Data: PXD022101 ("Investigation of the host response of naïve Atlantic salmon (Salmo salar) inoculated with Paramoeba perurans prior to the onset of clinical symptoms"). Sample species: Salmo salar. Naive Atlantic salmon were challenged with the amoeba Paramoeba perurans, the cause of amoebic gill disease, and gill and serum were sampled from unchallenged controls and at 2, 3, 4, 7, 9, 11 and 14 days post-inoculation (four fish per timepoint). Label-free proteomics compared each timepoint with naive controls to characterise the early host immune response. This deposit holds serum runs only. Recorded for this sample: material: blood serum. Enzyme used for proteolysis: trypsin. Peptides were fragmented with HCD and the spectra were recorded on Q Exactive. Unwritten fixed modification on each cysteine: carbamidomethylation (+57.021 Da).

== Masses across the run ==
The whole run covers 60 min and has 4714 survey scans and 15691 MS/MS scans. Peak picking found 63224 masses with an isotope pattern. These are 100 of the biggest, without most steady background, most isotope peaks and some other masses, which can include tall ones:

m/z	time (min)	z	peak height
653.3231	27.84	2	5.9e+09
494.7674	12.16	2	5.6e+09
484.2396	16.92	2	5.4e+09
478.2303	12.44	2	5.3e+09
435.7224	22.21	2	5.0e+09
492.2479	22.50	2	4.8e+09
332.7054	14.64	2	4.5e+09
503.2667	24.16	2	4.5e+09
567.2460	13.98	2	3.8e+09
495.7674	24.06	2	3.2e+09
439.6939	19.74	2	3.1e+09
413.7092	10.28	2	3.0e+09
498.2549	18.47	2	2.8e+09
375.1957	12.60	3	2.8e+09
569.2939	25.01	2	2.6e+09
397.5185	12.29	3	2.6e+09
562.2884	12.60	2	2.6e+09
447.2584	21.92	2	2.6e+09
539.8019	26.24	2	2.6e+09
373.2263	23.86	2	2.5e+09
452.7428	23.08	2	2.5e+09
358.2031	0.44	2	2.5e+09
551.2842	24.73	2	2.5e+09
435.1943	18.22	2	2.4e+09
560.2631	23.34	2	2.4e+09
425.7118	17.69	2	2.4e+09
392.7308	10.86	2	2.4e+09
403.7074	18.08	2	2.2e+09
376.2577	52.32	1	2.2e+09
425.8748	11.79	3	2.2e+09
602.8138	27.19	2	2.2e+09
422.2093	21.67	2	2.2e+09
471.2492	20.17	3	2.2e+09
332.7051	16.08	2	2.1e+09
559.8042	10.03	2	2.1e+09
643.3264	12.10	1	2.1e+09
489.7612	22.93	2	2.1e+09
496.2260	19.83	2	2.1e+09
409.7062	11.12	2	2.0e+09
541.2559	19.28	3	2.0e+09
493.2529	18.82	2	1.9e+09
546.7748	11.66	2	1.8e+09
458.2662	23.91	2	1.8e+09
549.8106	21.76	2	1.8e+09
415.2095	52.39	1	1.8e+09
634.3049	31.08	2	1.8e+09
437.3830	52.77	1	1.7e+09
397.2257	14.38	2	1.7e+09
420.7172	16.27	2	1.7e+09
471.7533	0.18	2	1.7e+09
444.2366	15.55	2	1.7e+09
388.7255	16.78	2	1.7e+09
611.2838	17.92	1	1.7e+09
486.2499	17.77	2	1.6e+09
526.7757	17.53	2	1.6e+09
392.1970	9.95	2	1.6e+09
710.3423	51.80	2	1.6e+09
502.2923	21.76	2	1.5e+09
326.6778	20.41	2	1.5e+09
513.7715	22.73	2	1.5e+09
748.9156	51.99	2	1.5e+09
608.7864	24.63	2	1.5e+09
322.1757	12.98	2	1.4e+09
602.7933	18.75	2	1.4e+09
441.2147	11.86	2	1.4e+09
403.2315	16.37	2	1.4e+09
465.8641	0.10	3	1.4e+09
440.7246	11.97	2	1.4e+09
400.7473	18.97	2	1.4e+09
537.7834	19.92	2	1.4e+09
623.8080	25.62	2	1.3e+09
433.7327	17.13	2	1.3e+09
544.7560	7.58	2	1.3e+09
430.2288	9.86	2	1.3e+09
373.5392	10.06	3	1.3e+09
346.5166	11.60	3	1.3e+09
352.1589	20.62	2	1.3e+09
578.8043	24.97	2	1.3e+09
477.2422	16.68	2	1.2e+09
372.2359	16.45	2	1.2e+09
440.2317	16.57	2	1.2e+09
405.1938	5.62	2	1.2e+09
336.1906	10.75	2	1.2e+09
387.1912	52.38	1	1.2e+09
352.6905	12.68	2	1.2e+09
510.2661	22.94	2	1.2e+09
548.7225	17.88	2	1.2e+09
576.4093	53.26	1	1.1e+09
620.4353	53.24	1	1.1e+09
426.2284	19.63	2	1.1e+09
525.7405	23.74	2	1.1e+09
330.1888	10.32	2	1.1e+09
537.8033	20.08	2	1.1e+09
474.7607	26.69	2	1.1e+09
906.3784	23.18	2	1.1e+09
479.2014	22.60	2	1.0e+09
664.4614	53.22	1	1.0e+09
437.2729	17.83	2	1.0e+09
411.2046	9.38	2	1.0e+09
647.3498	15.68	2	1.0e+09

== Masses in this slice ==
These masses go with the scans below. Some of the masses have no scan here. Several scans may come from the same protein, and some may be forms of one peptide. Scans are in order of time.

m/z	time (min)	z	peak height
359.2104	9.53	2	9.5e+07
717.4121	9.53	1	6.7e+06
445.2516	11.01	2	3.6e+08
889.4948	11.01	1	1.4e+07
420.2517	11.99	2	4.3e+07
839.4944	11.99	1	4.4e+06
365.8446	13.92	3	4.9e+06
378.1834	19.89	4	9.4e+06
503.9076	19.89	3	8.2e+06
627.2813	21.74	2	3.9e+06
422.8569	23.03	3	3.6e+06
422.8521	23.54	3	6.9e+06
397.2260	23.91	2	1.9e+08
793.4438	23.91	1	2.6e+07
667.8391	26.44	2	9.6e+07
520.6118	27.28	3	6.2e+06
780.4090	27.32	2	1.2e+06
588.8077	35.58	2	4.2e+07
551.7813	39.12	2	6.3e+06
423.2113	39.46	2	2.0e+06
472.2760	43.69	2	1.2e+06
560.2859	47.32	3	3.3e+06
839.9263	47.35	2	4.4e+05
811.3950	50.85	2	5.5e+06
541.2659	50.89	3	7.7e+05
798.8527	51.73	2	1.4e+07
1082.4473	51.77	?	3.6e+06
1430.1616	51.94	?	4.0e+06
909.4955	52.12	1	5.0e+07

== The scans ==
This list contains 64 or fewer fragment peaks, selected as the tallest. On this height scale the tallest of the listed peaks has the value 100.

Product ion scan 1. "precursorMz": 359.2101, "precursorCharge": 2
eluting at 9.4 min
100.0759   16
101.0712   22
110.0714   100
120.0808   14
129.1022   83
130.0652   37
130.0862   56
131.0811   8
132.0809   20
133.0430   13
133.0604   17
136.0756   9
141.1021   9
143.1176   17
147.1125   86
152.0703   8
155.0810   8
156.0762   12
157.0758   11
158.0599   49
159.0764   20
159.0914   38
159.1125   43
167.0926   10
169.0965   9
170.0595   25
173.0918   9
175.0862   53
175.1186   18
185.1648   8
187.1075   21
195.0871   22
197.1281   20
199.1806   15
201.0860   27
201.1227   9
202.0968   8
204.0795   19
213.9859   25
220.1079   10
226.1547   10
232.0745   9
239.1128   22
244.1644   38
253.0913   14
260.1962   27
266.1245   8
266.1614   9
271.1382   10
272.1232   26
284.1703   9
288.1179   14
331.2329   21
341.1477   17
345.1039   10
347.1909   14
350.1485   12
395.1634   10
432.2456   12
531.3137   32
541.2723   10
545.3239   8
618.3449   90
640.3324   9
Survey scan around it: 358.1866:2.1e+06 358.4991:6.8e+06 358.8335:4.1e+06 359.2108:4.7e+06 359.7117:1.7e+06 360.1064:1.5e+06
Ions assigned: 147.1125: y1+, 260.1962: y2+, 331.2329: y3+, 531.3137: y5+, 266.1614: y5++, 618.3449: y6+, 187.1075: b2+, 129.1022: y1-H2O+, 130.0862: y1-NH3+, 169.0965: b2-H2O+, 159.1125: a2+, 272.1232: int AEA, 288.1179: int SAE
Candidate sequences:
1) VSAEALK [95%]

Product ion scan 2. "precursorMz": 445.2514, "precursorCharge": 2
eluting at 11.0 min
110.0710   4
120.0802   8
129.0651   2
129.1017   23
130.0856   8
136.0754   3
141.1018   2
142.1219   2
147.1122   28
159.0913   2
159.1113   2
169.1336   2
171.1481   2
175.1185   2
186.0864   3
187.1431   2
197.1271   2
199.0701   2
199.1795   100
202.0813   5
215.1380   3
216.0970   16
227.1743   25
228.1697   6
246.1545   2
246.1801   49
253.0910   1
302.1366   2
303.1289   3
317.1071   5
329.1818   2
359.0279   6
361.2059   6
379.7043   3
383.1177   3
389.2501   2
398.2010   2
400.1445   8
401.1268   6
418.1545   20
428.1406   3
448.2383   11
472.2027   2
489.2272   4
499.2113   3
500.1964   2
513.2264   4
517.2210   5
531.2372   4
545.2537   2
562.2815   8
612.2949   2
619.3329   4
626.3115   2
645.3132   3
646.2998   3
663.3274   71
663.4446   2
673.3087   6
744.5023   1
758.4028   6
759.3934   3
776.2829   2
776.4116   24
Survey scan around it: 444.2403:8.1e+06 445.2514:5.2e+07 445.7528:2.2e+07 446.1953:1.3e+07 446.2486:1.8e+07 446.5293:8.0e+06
Ions assigned: 147.1122: y1+, 246.1801: y2+, 361.2059: y3+, 448.2383: y4+, 562.2815: y5+, 663.3274: y6+, 776.4116: y7+, 227.1743: b2+, 129.1017: y1-H2O+, 130.0856: y1-NH3+, 228.1697: y2-H2O+, 545.2537: y5-NH3+, 645.3132: y6-H2O+, 646.2998: y6-NH3+, 758.4028: y7-H2O+, 379.7043: y7-H2O++, 626.3115: b6-H2O+, 199.1795: a2+, 187.1431: int LT-CO, 197.1271: int LT-H2O, 202.0813: int NS, 215.1380: int LT, 216.0970: int TN, 303.1289: int TNS, 317.1071: int NSD, 329.1818: int LTN, 418.1545: int TNSD
Candidate sequences:
1) ILTNSDVK [99%]

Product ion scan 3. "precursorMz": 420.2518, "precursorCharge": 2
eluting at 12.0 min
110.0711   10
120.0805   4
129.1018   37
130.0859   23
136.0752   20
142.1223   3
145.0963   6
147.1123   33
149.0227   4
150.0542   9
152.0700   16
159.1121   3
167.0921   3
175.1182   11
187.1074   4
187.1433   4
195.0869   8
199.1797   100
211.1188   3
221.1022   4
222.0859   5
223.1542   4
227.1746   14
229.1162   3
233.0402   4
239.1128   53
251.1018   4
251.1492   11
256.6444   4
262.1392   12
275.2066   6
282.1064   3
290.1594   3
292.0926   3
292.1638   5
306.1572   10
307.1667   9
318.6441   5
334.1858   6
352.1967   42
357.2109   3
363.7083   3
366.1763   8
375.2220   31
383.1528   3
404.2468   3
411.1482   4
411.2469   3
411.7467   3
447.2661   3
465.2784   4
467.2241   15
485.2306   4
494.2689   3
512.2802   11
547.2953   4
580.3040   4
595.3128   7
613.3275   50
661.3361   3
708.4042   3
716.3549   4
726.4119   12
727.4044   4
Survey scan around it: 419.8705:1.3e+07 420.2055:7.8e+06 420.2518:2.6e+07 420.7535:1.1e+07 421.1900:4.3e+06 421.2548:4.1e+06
Ions assigned: 147.1123: y1+, 262.1392: y2+, 375.2220: y3+, 512.2802: y4+, 256.6444: y4++, 613.3275: y5+, 307.1667: y5++, 726.4119: y6+, 363.7083: y6++, 227.1746: b2+, 465.2784: b4+, 129.1018: y1-H2O+, 130.0859: y1-NH3+, 357.2109: y3-H2O+, 494.2689: y4-H2O+, 595.3128: y5-H2O+, 708.4042: y6-H2O+, 447.2661: b4-H2O+, 199.1797: a2+, 411.2469: prec-H2O++, 211.1188: int TH-CO, 221.1022: int TH-H2O, 223.1542: int HL-CO, 229.1162: int LD, 239.1128: int TH, 251.1492: int HL, 334.1858: int ITH-H2O, 352.1967: int ITH, 366.1763: int HLD, 467.2241: int THLD, 110.0711: immonium H, 411.7467: prec-H2O++ 13C
Candidate sequences:
1) LITHLDK [99%]

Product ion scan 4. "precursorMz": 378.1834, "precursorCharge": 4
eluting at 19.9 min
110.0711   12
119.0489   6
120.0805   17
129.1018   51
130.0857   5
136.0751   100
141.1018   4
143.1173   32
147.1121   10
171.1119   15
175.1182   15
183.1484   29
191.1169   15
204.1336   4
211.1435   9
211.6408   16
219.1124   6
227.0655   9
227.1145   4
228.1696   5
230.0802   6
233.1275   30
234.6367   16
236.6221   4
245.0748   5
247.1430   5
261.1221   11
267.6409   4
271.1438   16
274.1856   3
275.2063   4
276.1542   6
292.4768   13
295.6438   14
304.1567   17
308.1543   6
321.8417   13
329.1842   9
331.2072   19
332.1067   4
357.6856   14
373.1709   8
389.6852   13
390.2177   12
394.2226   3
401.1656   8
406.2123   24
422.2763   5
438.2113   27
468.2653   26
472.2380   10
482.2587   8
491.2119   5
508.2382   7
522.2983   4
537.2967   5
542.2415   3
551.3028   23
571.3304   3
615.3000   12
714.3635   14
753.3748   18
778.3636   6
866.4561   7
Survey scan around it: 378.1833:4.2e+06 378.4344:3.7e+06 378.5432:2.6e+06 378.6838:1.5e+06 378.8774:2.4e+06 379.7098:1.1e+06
Ions assigned: 175.1182: y1+, 274.1856: y2+, 331.2072: y3+, 468.2653: y4+, 234.6367: y4++, 615.3000: y5+, 308.1543: y5++, 778.3636: y6+, 389.6852: y6++, 438.2113: y7++, 292.4768: y7+++, 228.1696: b2+, 472.2380: b4+, 236.6221: b4++, 551.3028: y5-CH4SO+, 276.1542: y5-CH4SO++, 714.3635: y6-CH4SO+, 357.6856: y6-CH4SO++, 406.2123: y7-CH4SO++, 211.1435: b2-NH3+, 373.1709: int KED, 110.0711: immonium H, 136.0751: immonium Y
Candidate sequences:
1) VKEDYPYM[Oxidation]HGVR [99%]

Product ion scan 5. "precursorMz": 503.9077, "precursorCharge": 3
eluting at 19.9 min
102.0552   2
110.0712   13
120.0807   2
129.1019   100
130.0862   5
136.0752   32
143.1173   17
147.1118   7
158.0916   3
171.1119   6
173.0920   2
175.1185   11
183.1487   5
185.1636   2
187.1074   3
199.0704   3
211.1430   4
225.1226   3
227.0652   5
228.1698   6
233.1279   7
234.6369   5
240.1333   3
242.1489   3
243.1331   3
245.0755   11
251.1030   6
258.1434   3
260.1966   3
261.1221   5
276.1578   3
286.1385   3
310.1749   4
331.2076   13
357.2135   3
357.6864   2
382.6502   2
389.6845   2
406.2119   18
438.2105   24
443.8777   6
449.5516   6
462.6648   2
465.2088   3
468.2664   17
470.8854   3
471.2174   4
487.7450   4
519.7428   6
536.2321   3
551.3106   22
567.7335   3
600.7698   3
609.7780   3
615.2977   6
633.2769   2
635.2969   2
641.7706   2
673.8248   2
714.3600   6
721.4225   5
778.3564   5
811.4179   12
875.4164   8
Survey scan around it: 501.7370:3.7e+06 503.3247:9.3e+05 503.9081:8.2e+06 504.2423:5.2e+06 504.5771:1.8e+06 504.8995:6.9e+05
Same neutral mass as scan 4, at another charge and at about the same time. Recurring here: that scan's y1+, y3+, y4+, y4++, y5+, y6+, y6++ and y7++.
Ions assigned: 175.1185: y1+, 331.2076: y3+, 468.2664: y4+, 234.6369: y4++, 615.2977: y5+, 778.3564: y6+, 389.6845: y6++, 875.4164: y7+, 438.2105: y7++, 519.7428: y8++, 641.7706: y10++, 470.8854: y11+++, 228.1698: b2+, 357.2135: b3+, 635.2969: b5+, 158.0916: y1-NH3+, 357.6864: y6-CH4SO++, 811.4179: y7-CH4SO+, 406.2119: y7-CH4SO++, 487.7450: y8-CH4SO++, 609.7780: y10-CH4SO++, 211.1430: b2-NH3+, 536.2321: int KEDY, 102.0552: immonium E, 110.0712: immonium H, 136.0752: immonium Y, 471.2174: y11+++ 13C
Candidate sequences:
1) VKEDYPYM[Oxidation]HGVR [99%]

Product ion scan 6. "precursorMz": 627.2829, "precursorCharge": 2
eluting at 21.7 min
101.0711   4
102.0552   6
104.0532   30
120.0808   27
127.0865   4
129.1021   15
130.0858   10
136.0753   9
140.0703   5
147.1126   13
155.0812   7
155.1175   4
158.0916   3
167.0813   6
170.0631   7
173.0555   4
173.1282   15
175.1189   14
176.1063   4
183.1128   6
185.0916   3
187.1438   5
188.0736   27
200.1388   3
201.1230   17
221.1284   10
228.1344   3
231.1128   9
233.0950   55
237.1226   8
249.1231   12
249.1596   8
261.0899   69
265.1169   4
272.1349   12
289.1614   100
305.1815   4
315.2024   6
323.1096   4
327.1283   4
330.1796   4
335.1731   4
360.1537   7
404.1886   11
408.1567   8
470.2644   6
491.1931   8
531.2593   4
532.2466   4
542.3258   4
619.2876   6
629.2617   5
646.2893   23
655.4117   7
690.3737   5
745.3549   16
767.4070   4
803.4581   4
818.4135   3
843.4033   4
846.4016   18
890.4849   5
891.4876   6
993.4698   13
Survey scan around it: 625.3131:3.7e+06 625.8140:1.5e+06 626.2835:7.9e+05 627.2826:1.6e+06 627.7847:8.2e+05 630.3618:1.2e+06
Ions assigned: 175.1189: y1+, 289.1614: y2+, 404.1886: y3+, 532.2466: y4+, 646.2893: y5+, 745.3549: y6+, 846.4016: y7+, 993.4698: y8+, 261.0899: b2+, 408.1567: b3+, 158.0916: y1-NH3+, 272.1349: y2-NH3+, 629.2617: y5-NH3+, 491.1931: b4-H2O+, 233.0950: a2+, 173.1282: int TV-CO, 183.1128: int TV-H2O, 201.1230: int TV, 221.1284: int FT-CO, 231.1128: int FT-H2O, 249.1231: int FT, 101.0711: immonium Q, 102.0552: immonium E, 104.0532: immonium M, 120.0808: immonium F
Candidate sequences:
1) MEFTVNQN[Deamidated]NR [98%]

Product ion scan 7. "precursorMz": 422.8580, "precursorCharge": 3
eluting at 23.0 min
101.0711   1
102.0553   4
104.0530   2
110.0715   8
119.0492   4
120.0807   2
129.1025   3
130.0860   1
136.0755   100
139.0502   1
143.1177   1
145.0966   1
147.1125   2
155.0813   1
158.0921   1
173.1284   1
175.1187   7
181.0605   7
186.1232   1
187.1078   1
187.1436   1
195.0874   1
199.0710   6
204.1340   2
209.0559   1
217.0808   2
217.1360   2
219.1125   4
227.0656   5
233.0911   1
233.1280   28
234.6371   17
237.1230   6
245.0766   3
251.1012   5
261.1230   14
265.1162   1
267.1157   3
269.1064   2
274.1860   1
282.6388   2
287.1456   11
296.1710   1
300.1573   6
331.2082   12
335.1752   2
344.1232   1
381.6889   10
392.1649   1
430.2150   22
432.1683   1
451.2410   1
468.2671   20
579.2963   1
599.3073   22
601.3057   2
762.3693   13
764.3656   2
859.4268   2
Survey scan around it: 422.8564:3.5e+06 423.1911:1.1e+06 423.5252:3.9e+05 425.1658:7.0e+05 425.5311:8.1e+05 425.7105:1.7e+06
Against scan 5, the neutral mass is about 243.15 Da lighter. Shared peaks include scan 5's y1+, y3+, y4+ and y4++.
Ions assigned: 175.1187: y1+, 274.1860: y2+, 331.2082: y3+, 468.2671: y4+, 234.6371: y4++, 599.3073: y5+, 300.1573: y5++, 762.3693: y6+, 381.6889: y6++, 859.4268: y7+, 430.2150: y7++, 287.1456: y7+++, 245.0766: b2+, 158.0921: y1-NH3+, 451.2410: y4-NH3+, 227.0656: b2-H2O+, 102.0553: a1+, 217.0808: a2+, 195.0874: int HG, 233.1280: int YP-CO, 261.1230: int YP, 269.1064: int MH, 392.1649: int PYM, 432.1683: int YMH, 104.0530: immonium M, 110.0715: immonium H, 136.0755: immonium Y
Candidate sequences:
1) EDYPYMHGVR [99%]

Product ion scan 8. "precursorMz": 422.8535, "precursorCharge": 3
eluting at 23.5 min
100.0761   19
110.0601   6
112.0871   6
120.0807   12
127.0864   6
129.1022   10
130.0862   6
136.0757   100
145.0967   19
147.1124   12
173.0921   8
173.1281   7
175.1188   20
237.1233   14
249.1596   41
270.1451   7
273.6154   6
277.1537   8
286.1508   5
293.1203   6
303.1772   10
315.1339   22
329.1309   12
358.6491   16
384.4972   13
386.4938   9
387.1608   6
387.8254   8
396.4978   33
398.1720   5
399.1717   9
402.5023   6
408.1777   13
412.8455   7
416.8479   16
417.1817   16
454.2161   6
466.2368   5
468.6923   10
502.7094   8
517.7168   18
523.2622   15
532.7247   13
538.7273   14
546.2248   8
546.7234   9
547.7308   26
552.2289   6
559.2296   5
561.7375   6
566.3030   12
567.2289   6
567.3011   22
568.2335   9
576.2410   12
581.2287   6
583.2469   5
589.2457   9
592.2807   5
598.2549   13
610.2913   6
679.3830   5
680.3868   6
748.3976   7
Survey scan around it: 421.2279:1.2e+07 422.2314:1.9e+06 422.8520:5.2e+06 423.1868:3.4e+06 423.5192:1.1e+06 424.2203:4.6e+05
Ions assigned: 175.1188: y1+, 303.1772: y2+, 466.2368: y3+, 523.2622: y4+, 610.2913: y5+, 547.7308: y9++, 598.2549: y10++, 399.1717: y10+++, 173.0921: b2+, 286.1508: y2-NH3+, 592.2807: y5-H2O+, 538.7273: y9-H2O++, 589.2457: y10-H2O++, 145.0967: a2+, 416.8479: prec-H2O+++, 112.0871: immonium R-NH3, 120.0807: immonium F, 136.0757: immonium Y, 417.1817: prec-H2O+++ 13C
Candidate sequences:
1) ATGFLESGYQR + a calcium ion in place of two protons (+37.947 Da) (site open) [90%]

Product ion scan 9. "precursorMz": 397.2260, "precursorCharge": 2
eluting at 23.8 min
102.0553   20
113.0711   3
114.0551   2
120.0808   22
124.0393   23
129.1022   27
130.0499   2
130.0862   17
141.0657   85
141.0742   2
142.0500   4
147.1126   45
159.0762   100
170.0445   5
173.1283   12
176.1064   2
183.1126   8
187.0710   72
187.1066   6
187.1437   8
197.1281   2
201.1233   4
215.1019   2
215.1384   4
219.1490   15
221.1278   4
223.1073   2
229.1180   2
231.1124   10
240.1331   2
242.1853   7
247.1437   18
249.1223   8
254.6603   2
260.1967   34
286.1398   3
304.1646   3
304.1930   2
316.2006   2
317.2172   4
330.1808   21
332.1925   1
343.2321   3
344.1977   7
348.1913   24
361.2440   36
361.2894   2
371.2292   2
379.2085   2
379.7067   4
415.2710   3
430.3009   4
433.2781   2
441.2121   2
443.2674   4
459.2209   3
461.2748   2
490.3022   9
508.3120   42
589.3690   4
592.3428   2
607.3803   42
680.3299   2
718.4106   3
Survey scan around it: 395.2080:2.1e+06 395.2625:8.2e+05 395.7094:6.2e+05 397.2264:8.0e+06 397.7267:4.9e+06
Ions assigned: 147.1126: y1+, 260.1967: y2+, 361.2440: y3+, 508.3120: y4+, 254.6603: y4++, 607.3803: y5+, 304.1930: y5++, 187.0710: b2+, 286.1398: b3+, 129.1022: y1-H2O+, 130.0862: y1-NH3+, 242.1853: y2-H2O+, 343.2321: y3-H2O+, 490.3022: y4-H2O+, 589.3690: y5-H2O+, 718.4106: y6-H2O+, 159.0762: a2+, 187.1437: int TL-CO, 197.1281: int TL-H2O, 201.1233: int EV-CO, 215.1384: int TL, 219.1490: int VF-CO, 221.1278: int FT-CO, 229.1180: int EV, 231.1124: int FT-H2O, 247.1437: int VF, 249.1223: int FT, 330.1808: int VFT-H2O, 348.1913: int VFT, 461.2748: int VFTL, 102.0553: immonium E, 120.0808: immonium F
Candidate sequences:
1) GEVFTLK [98%]

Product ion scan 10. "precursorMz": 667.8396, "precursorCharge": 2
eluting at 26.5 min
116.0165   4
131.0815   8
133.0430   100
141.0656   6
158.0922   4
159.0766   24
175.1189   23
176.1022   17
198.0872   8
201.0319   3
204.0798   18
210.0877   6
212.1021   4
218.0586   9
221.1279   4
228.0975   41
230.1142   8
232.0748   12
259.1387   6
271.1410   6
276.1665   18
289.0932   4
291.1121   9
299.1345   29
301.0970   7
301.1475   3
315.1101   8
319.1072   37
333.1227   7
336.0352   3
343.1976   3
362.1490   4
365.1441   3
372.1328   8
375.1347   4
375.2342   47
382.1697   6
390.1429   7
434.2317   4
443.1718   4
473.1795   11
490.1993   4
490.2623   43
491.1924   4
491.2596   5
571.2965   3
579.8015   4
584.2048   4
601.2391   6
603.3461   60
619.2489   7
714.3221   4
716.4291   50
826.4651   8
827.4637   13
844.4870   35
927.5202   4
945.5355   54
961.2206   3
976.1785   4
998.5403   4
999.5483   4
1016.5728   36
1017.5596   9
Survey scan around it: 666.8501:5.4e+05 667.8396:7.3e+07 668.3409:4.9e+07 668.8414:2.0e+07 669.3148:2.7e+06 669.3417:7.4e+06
Ions assigned: 175.1189: y1+, 276.1665: y2+, 375.2342: y3+, 490.2623: y4+, 603.3461: y5+, 716.4291: y6+, 844.4870: y7+, 945.5355: y8+, 1016.5728: y9+, 159.0766: b2+, 319.1072: b3+, 390.1429: b4+, 491.1924: b5+, 619.2489: b6+, 158.0922: y1-NH3+, 259.1387: y2-NH3+, 827.4637: y7-NH3+, 927.5202: y8-H2O+, 999.5483: y9-NH3+, 579.8015: y10-H2O++, 141.0656: b2-H2O+, 301.0970: b3-H2O+, 372.1328: b4-H2O+, 473.1795: b5-H2O+, 601.2391: b6-H2O+, 714.3221: b7-H2O+, 131.0815: a2+, 291.1121: a3+, 362.1490: a4+, 204.0798: int CA-CO, 212.1021: int TQ-H2O, 218.0586: int GC, 230.1142: int TQ, 232.0748: int CA, 315.1101: int CAT-H2O, 333.1227: int CAT, 343.1976: int TQI, 133.0430: immonium C(cam)
Candidate sequences:
1) TGCATQIIDVTR [99%]

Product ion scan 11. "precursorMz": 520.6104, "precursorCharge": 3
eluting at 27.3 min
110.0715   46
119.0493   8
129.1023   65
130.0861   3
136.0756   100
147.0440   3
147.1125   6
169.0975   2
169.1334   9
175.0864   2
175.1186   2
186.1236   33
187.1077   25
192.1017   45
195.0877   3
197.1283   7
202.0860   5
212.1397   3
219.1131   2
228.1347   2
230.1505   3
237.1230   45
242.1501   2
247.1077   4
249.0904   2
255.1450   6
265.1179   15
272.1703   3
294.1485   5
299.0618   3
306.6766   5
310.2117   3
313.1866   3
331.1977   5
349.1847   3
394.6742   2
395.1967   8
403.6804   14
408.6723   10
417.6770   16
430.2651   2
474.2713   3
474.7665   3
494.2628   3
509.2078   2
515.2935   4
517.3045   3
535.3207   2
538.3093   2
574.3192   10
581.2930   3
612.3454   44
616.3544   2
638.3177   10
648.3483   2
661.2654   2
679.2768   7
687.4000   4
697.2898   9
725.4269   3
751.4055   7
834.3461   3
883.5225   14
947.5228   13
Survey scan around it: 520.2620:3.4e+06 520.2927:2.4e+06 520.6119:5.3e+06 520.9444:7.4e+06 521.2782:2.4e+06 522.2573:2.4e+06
Ions assigned: 147.1125: y1+, 294.1485: y2+, 395.1967: y3+, 494.2628: y4+, 581.2930: y5+, 638.3177: y6+, 751.4055: y7+, 947.5228: y9+, 474.2713: y9++, 538.3093: y10++, 648.3483: y12++, 265.1179: b2+, 129.1023: y1-H2O+, 130.0861: y1-NH3+, 230.1505: y2-CH4SO+, 331.1977: y3-CH4SO+, 430.2651: y4-CH4SO+, 687.4000: y7-CH4SO+, 883.5225: y9-CH4SO+, 616.3544: y12-CH4SO++, 247.1077: b2-H2O+, 574.3192: b11-H2O++, 237.1230: a2+, 310.2117: int PVL, 349.1847: int YGK, 136.0756: immonium Y
Candidate sequences:
1) YTYGKPVLGSVTM[Oxidation]K [99%]
Likely also present: HGGEQTSHIPSGVPR (3+), giving 175.1186: y1+, 195.0877: b2+, 272.1703: y2+, 509.2078: b5+, 515.2935: y5+, 612.3454: y6+, 697.2898: b7+, 725.4269: y7+, 834.3461: b8+

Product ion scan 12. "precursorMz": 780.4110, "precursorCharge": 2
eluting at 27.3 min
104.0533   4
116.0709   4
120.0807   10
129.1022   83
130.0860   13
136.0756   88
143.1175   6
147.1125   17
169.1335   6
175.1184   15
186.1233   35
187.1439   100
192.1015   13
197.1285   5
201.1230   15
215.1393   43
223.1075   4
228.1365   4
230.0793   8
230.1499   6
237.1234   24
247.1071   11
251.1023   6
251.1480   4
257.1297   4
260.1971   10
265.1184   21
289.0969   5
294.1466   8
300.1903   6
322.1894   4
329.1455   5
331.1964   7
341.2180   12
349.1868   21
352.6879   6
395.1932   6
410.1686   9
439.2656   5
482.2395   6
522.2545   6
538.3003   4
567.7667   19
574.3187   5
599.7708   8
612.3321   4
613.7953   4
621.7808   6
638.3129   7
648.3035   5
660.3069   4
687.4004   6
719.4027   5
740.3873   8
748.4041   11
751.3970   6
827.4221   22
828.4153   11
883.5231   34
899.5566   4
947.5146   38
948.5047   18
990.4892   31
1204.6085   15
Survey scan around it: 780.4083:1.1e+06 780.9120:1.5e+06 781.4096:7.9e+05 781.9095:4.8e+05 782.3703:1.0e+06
The same neutral mass as scan 11, in a different charge state and at about the same time. Recurring here: that scan's b2+, y1+, y2+, y3+, y6+, y7+ and y9+.
Ions assigned: 147.1125: y1+, 294.1466: y2+, 395.1932: y3+, 638.3129: y6+, 751.3970: y7+, 947.5146: y9+, 265.1184: b2+, 129.1022: y1-H2O+, 130.0860: y1-NH3+, 230.1499: y2-CH4SO+, 331.1964: y3-CH4SO+, 574.3187: y6-CH4SO+, 687.4004: y7-CH4SO+, 883.5231: y9-CH4SO+, 247.1071: b2-H2O+, 410.1686: b3-H2O+, 237.1234: a2+, 748.4041: prec-CH4SO++, 349.1868: int YGK, 104.0533: immonium M, 136.0756: immonium Y
Candidate sequences:
1) YTYGKPVLGSVTM[Oxidation]K [99%]

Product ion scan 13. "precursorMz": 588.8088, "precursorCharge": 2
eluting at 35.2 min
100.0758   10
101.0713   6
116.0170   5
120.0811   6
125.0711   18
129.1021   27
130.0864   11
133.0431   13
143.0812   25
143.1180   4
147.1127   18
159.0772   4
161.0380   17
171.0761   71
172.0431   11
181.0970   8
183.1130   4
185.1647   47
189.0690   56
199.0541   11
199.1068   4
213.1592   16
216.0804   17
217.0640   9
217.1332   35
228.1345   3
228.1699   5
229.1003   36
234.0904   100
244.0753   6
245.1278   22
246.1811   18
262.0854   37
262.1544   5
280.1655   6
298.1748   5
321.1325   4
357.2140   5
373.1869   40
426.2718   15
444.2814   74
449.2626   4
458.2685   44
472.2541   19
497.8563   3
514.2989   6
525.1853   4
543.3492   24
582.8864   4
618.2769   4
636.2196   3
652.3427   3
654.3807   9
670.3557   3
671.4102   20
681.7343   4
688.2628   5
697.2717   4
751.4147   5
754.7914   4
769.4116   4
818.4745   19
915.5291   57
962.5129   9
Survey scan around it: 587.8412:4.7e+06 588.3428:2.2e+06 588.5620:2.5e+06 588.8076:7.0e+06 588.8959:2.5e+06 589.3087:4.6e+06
Ions assigned: 147.1127: y1+, 246.1811: y2+, 444.2814: y4+, 543.3492: y5+, 671.4102: y6+, 818.4745: y7+, 915.5291: y8+, 458.2685: y8++, 262.0854: b2+, 129.1021: y1-H2O+, 130.0864: y1-NH3+, 228.1699: y2-H2O+, 426.2718: y4-H2O+, 654.3807: y6-NH3+, 449.2626: y8-H2O++, 244.0753: b2-H2O+, 133.0431: a1+, 234.0904: a2+, 181.0970: int TP-H2O, 199.1068: int TP, 217.1332: int PF-CO, 228.1345: int QV, 245.1278: int PF, 280.1655: int VPT-H2O, 298.1748: int VPT, 373.1869: int PFQ, 472.2541: int PFQV, 670.3557: int PFQVPT, 101.0713: immonium Q, 120.0811: immonium F
Candidate sequences:
1) CTPFQVPTVK [99%]

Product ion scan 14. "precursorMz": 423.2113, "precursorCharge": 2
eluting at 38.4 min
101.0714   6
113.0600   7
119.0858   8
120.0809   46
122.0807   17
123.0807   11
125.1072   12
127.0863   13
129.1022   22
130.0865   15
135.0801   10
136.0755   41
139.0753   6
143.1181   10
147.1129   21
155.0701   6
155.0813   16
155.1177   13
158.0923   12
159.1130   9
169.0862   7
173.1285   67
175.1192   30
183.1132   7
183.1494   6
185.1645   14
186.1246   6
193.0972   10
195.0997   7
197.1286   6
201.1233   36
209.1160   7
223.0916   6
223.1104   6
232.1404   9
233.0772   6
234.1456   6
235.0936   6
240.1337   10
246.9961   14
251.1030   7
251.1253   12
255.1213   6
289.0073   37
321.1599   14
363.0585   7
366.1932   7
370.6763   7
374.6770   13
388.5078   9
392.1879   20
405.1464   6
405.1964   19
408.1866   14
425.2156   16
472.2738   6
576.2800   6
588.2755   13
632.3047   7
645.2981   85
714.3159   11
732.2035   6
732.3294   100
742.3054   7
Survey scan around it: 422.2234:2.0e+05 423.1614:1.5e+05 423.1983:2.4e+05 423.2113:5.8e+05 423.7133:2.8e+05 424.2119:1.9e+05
Ions assigned: 175.1192: y1+, 425.2156: y3+, 588.2755: y4+, 645.2981: y5+, 732.3294: y6+, 201.1233: b2+, 158.0923: y1-NH3+, 321.1599: y2-NH3+, 408.1866: y3-NH3+, 714.3159: y6-H2O+, 183.1132: b2-H2O+, 240.1337: b3-H2O+, 173.1285: a2+, 251.1030: int YS, 136.0755: immonium Y
Candidate sequences:
1) LSGYSYR [99%]

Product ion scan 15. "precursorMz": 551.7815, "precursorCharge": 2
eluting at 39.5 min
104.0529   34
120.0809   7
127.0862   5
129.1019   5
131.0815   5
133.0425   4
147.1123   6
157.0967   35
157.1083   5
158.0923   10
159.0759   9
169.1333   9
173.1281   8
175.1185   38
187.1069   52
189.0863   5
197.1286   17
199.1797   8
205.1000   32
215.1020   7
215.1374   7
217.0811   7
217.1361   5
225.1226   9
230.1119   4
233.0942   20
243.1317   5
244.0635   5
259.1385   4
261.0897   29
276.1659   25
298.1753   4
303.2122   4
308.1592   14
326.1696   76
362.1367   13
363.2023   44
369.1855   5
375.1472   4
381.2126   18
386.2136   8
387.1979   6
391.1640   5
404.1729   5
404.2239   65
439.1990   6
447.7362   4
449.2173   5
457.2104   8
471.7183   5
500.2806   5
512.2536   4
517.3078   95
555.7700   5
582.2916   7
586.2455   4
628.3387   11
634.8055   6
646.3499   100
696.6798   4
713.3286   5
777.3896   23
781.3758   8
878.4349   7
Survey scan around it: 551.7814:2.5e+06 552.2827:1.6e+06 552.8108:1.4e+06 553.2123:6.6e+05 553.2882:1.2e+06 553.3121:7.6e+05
Ions assigned: 175.1185: y1+, 276.1659: y2+, 404.2239: y3+, 517.3078: y4+, 646.3499: y5+, 777.3896: y6+, 878.4349: y7+, 225.1226: b2+, 326.1696: b3+, 457.2104: b4+, 157.1083: y1-H2O+, 158.0923: y1-NH3+, 259.1385: y2-NH3+, 386.2136: y3-H2O+, 387.1979: y3-NH3+, 500.2806: y4-NH3+, 628.3387: y5-H2O+, 308.1592: b3-H2O+, 439.1990: b4-H2O+, 197.1286: a2+, 298.1753: a3+, 205.1000: int TM-CO, 215.1374: int LT, 230.1119: int QT, 233.0942: int TM, 243.1317: int EI, 261.0897: int ME, 362.1367: int TME, 104.0529: immonium M
Candidate sequences:
1) [Gln->pyro-Glu]-QLTMEIQTR [99%]

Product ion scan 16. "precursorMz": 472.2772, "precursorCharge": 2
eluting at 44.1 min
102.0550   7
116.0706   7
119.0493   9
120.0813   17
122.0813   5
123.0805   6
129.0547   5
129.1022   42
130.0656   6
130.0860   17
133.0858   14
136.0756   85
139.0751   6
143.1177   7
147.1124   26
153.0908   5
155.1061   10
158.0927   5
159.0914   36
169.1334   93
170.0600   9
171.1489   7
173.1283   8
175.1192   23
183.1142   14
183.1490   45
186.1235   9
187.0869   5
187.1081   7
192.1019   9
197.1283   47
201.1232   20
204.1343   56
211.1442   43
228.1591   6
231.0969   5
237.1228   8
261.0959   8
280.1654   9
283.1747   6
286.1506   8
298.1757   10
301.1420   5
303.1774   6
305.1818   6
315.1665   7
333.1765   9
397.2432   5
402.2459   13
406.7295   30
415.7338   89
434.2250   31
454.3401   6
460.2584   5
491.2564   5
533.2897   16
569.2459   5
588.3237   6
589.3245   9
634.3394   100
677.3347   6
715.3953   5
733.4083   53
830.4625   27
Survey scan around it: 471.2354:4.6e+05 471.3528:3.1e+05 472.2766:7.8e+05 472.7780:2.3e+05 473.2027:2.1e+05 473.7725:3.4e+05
Ions assigned: 147.1124: y1+, 204.1343: y2+, 333.1765: y3+, 434.2250: y4+, 533.2897: y5+, 634.3394: y6+, 733.4083: y7+, 830.4625: y8+, 415.7338: y8++, 211.1442: b2+, 129.1022: y1-H2O+, 130.0860: y1-NH3+, 186.1235: y2-H2O+, 187.1081: y2-NH3+, 315.1665: y3-H2O+, 715.3953: y7-H2O+, 406.7295: y8-H2O++, 183.1490: a2+, 169.1334: int PV-CO, 173.1283: int VT-CO, 183.1142: int VT-H2O, 197.1283: int PV, 201.1232: int VT, 231.0969: int TE, 280.1654: int PVT-H2O, 298.1757: int PVT, 397.2432: int PVTV, 102.0550: immonium E
Candidate sequences:
1) LPVTVTEGK [99%]

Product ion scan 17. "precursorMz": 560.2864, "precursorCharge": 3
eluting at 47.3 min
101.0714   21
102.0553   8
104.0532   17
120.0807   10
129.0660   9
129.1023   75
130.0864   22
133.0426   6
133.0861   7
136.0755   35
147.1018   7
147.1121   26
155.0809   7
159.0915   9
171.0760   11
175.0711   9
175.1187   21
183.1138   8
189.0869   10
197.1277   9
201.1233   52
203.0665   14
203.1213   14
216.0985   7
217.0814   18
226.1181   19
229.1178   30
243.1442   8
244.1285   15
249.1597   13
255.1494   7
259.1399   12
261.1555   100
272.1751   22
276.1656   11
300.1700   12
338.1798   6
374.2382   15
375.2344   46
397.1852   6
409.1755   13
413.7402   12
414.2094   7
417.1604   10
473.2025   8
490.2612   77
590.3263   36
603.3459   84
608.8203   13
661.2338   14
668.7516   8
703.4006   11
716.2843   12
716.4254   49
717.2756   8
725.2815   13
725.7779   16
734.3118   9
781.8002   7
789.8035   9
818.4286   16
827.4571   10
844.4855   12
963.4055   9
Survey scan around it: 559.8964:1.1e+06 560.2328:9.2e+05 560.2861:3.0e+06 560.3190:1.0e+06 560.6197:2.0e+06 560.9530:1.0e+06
Against scan 10, this peptide measures about 344.17 Da heavier. Shared peaks include that scan's y1+, y2+, y3+, y4+, y5+, y6+ and y7+. Shifted by that mass: scan 10's b4+ to 734.3118 (b7+ here).
Ions assigned: 175.1187: y1+, 276.1656: y2+, 375.2344: y3+, 490.2612: y4+, 603.3459: y5+, 716.4254: y6+, 844.4855: y7+, 217.0814: b2+, 734.3118: b7+, 259.1399: y2-NH3+, 827.4571: y7-NH3+, 413.7402: y7-H2O++, 409.1755: b8-H2O++, 473.2025: b9-H2O++, 189.0869: a2+, 101.0714: immonium Q, 133.0426: immonium C(cam)
Candidate sequences:
1) TDKTGCATQIIDVTR [99%]

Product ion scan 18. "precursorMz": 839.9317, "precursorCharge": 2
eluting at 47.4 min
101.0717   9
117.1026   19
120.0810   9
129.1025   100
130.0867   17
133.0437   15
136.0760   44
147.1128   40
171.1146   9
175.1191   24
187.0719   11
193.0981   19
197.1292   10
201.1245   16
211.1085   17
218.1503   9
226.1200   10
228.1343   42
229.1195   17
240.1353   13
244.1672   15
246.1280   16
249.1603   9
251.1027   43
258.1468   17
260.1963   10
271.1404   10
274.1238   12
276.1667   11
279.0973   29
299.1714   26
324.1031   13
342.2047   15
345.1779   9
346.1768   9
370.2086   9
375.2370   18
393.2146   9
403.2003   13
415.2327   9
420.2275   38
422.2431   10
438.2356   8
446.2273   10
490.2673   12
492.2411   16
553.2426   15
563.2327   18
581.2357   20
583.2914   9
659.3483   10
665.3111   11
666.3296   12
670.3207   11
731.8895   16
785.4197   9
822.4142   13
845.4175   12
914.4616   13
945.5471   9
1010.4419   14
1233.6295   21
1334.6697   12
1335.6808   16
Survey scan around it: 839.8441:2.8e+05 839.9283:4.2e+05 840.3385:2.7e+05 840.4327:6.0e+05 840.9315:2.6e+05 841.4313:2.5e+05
Same neutral mass as scan 17, at another charge and at about the same time. The peaks in common include that scan's y1+, y2+, y3+ and y4+.
Ions assigned: 175.1191: y1+, 276.1667: y2+, 375.2370: y3+, 490.2673: y4+, 945.5471: y8+, 1233.6295: y11+, 1334.6697: y12+, 731.8895: y13++, 345.1779: b3+, 446.2273: b4+, 101.0717: immonium Q, 133.0437: immonium C(cam), 1335.6808: y12+ 13C
Candidate sequences:
1) TDKTGCATQIIDVTR [90%]

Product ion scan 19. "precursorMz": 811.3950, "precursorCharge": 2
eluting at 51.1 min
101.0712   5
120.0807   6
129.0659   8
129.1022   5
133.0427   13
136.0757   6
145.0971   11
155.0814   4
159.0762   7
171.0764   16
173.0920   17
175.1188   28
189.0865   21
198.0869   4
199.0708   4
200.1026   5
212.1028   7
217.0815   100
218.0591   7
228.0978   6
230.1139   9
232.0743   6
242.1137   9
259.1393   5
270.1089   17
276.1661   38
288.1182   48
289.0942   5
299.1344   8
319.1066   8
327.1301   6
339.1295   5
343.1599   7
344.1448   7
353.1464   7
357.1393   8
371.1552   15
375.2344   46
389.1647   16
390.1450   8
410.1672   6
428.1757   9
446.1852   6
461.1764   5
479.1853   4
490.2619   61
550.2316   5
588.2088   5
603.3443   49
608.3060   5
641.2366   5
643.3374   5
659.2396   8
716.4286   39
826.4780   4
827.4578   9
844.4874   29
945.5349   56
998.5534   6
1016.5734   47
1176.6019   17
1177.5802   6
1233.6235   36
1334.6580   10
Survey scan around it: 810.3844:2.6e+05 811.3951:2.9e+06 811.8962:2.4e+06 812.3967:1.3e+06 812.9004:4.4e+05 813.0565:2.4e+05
Compared with scan 10, this peptide measures about 287.11 Da heavier. The peaks in common include that scan's y2+, y3+, y4+, y5+, y6+, y7+, y8+ and y9+. Moved by the same mass: that scan's b2+ to 446.1852 (b5+ here).
Ions assigned: 175.1188: y1+, 276.1661: y2+, 375.2344: y3+, 490.2619: y4+, 603.3443: y5+, 716.4286: y6+, 844.4874: y7+, 945.5349: y8+, 1016.5734: y9+, 1176.6019: y10+, 1233.6235: y11+, 217.0815: b2+, 288.1182: b3+, 389.1647: b4+, 446.1852: b5+, 259.1393: y2-NH3+, 826.4780: y7-H2O+, 827.4578: y7-NH3+, 998.5534: y9-H2O+, 608.3060: y11-H2O++, 199.0708: b2-H2O+, 270.1089: b3-H2O+, 371.1552: b4-H2O+, 428.1757: b5-H2O+, 588.2088: b6-H2O+, 659.2396: b7-H2O+, 189.0865: a2+, 145.0971: int AT-CO, 155.0814: int AT-H2O, 159.0762: int TG, 173.0920: int AT, 212.1028: int TQ-H2O, 218.0591: int GC, 230.1139: int TQ, 232.0743: int CA, 289.0942: int GCA, 319.1066: int TGC, 390.1450: int ATGC, 101.0712: immonium Q, 133.0427: immonium C(cam)
Candidate sequences:
1) TDATGCATQIIDVTR [99%]

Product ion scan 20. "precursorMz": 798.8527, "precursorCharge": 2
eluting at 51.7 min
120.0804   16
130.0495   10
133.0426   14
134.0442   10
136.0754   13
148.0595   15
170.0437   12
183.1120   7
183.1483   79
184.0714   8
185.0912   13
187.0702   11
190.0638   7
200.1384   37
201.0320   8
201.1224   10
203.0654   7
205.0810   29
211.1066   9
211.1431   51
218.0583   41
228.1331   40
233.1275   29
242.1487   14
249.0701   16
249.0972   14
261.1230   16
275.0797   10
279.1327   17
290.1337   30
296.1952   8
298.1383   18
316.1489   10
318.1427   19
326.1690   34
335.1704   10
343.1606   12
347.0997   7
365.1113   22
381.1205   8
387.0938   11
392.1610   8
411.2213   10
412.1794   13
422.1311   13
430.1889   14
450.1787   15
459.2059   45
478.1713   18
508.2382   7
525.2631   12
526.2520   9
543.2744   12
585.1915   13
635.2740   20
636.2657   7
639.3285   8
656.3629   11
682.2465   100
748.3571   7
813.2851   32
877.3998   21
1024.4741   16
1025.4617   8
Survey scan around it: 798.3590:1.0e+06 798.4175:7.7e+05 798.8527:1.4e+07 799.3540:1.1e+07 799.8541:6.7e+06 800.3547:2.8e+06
Ions assigned: 148.0595: y1+, 205.0810: y2+, 365.1113: y3+, 422.1311: y4+, 585.1915: y5+, 682.2465: y6+, 813.2851: y7+, 228.1331: b2+, 343.1606: b3+, 430.1889: b4+, 543.2744: b5+, 656.3629: b6+, 130.0495: y1-H2O+, 187.0702: y2-H2O+, 347.0997: y3-H2O+, 211.1066: b2-NH3+, 412.1794: b4-H2O+, 525.2631: b5-H2O+, 526.2520: b5-NH3+, 639.3285: b6-NH3+, 200.1384: a2+, 275.0797: int GCG, 298.1383: int LDS-H2O, 316.1489: int LDS, 318.1427: int PYG, 381.1205: int YGC, 392.1610: int MPY, 478.1713: int PYGC, 133.0426: immonium C(cam), 136.0754: immonium Y
Candidate sequences:
1) NLDSLLQMPYGCGE [99%]

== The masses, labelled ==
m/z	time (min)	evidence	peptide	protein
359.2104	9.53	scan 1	VSAEALK	Alpha-2-macroglobulin isoform X1 (A0ABM3FAX4)
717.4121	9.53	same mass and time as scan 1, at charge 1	VSAEALK	Alpha-2-macroglobulin isoform X1 (A0ABM3FAX4)
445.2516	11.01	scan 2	ILTNSDVK	Alpha-2-macroglobulin isoform X1 (A0ABM3FAX4)
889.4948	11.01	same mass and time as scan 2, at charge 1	ILTNSDVK	Alpha-2-macroglobulin isoform X1 (A0ABM3FAX4)
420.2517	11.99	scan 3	LITHLDK	Alpha-2-macroglobulin isoform X1 (A0ABM3FAX4)
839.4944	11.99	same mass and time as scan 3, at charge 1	LITHLDK	Alpha-2-macroglobulin isoform X1 (A0ABM3FAX4)
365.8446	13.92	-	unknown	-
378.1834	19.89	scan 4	VKEDYPYM[Oxidation]HGVR	a variant or close relative of Alpha-2-macroglobulin isoform X1 (A0ABM3FAX4)
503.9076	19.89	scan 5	VKEDYPYM[Oxidation]HGVR	a variant or close relative of Alpha-2-macroglobulin isoform X1 (A0ABM3FAX4)
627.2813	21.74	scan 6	MEFTVNQN[Deamidated]NR	Alpha-2-macroglobulin isoform X1 (A0ABM3FAX4)
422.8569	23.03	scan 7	EDYPYMHGVR	a variant or close relative of Alpha-2-macroglobulin isoform X1 (A0ABM3FAX4)
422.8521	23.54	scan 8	ATGFLESGYQR, carrying a calcium ion in place of two protons (+37.947 Da) at an undetermined site	a variant or close relative of Alpha-2-macroglobulin isoform X1 (A0ABM3FAX4)
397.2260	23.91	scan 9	GEVFTLK	Alpha-2-macroglobulin isoform X1 (A0ABM3FAX4)
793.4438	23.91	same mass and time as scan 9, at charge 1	GEVFTLK	Alpha-2-macroglobulin isoform X1 (A0ABM3FAX4)
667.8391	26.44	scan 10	TGCATQIIDVTR	Alpha-2-macroglobulin isoform X1 (A0ABM3FAX4)
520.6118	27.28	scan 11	YTYGKPVLGSVTM[Oxidation]K	a variant or close relative of Alpha-2-macroglobulin isoform X1 (A0ABM3FAX4)
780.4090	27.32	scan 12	YTYGKPVLGSVTM[Oxidation]K	a variant or close relative of Alpha-2-macroglobulin isoform X1 (A0ABM3FAX4)
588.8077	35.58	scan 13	CTPFQVPTVK	a variant or close relative of Alpha-2-macroglobulin isoform X1 (A0ABM3FAX4)
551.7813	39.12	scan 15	[Gln->pyro-Glu]-QLTMEIQTR	Alpha-2-macroglobulin isoform X1 (A0ABM3FAX4)
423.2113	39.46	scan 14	LSGYSYR	Alpha-2-macroglobulin isoform X1 (A0ABM3FAX4)
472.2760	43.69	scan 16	LPVTVTEGK	Alpha-2-macroglobulin isoform X1 (A0ABM3FAX4)
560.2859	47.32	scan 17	TDKTGCATQIIDVTR	a variant or close relative of Alpha-2-macroglobulin isoform X1 (A0ABM3FAX4)
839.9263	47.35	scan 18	TDKTGCATQIIDVTR	a variant or close relative of Alpha-2-macroglobulin isoform X1 (A0ABM3FAX4)
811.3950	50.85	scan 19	TDATGCATQIIDVTR	Alpha-2-macroglobulin isoform X1 (A0ABM3FAX4)
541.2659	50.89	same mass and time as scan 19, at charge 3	TDATGCATQIIDVTR	Alpha-2-macroglobulin isoform X1 (A0ABM3FAX4)
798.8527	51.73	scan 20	NLDSLLQMPYGCGE	Alpha-2-macroglobulin isoform X1 (A0ABM3FAX4)
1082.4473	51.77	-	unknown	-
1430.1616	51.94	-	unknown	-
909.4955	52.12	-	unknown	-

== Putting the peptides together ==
- Scans 1, 2, 3, 4, 5, 6, 7, 8, 9, 10, 11, 12, 13, 14, 15, 16, 17, 18, 19 and 20: 17 peptides of Alpha-2-macroglobulin isoform X1 (LOC106612540, A0ABM3FAX4) or of its close relatives.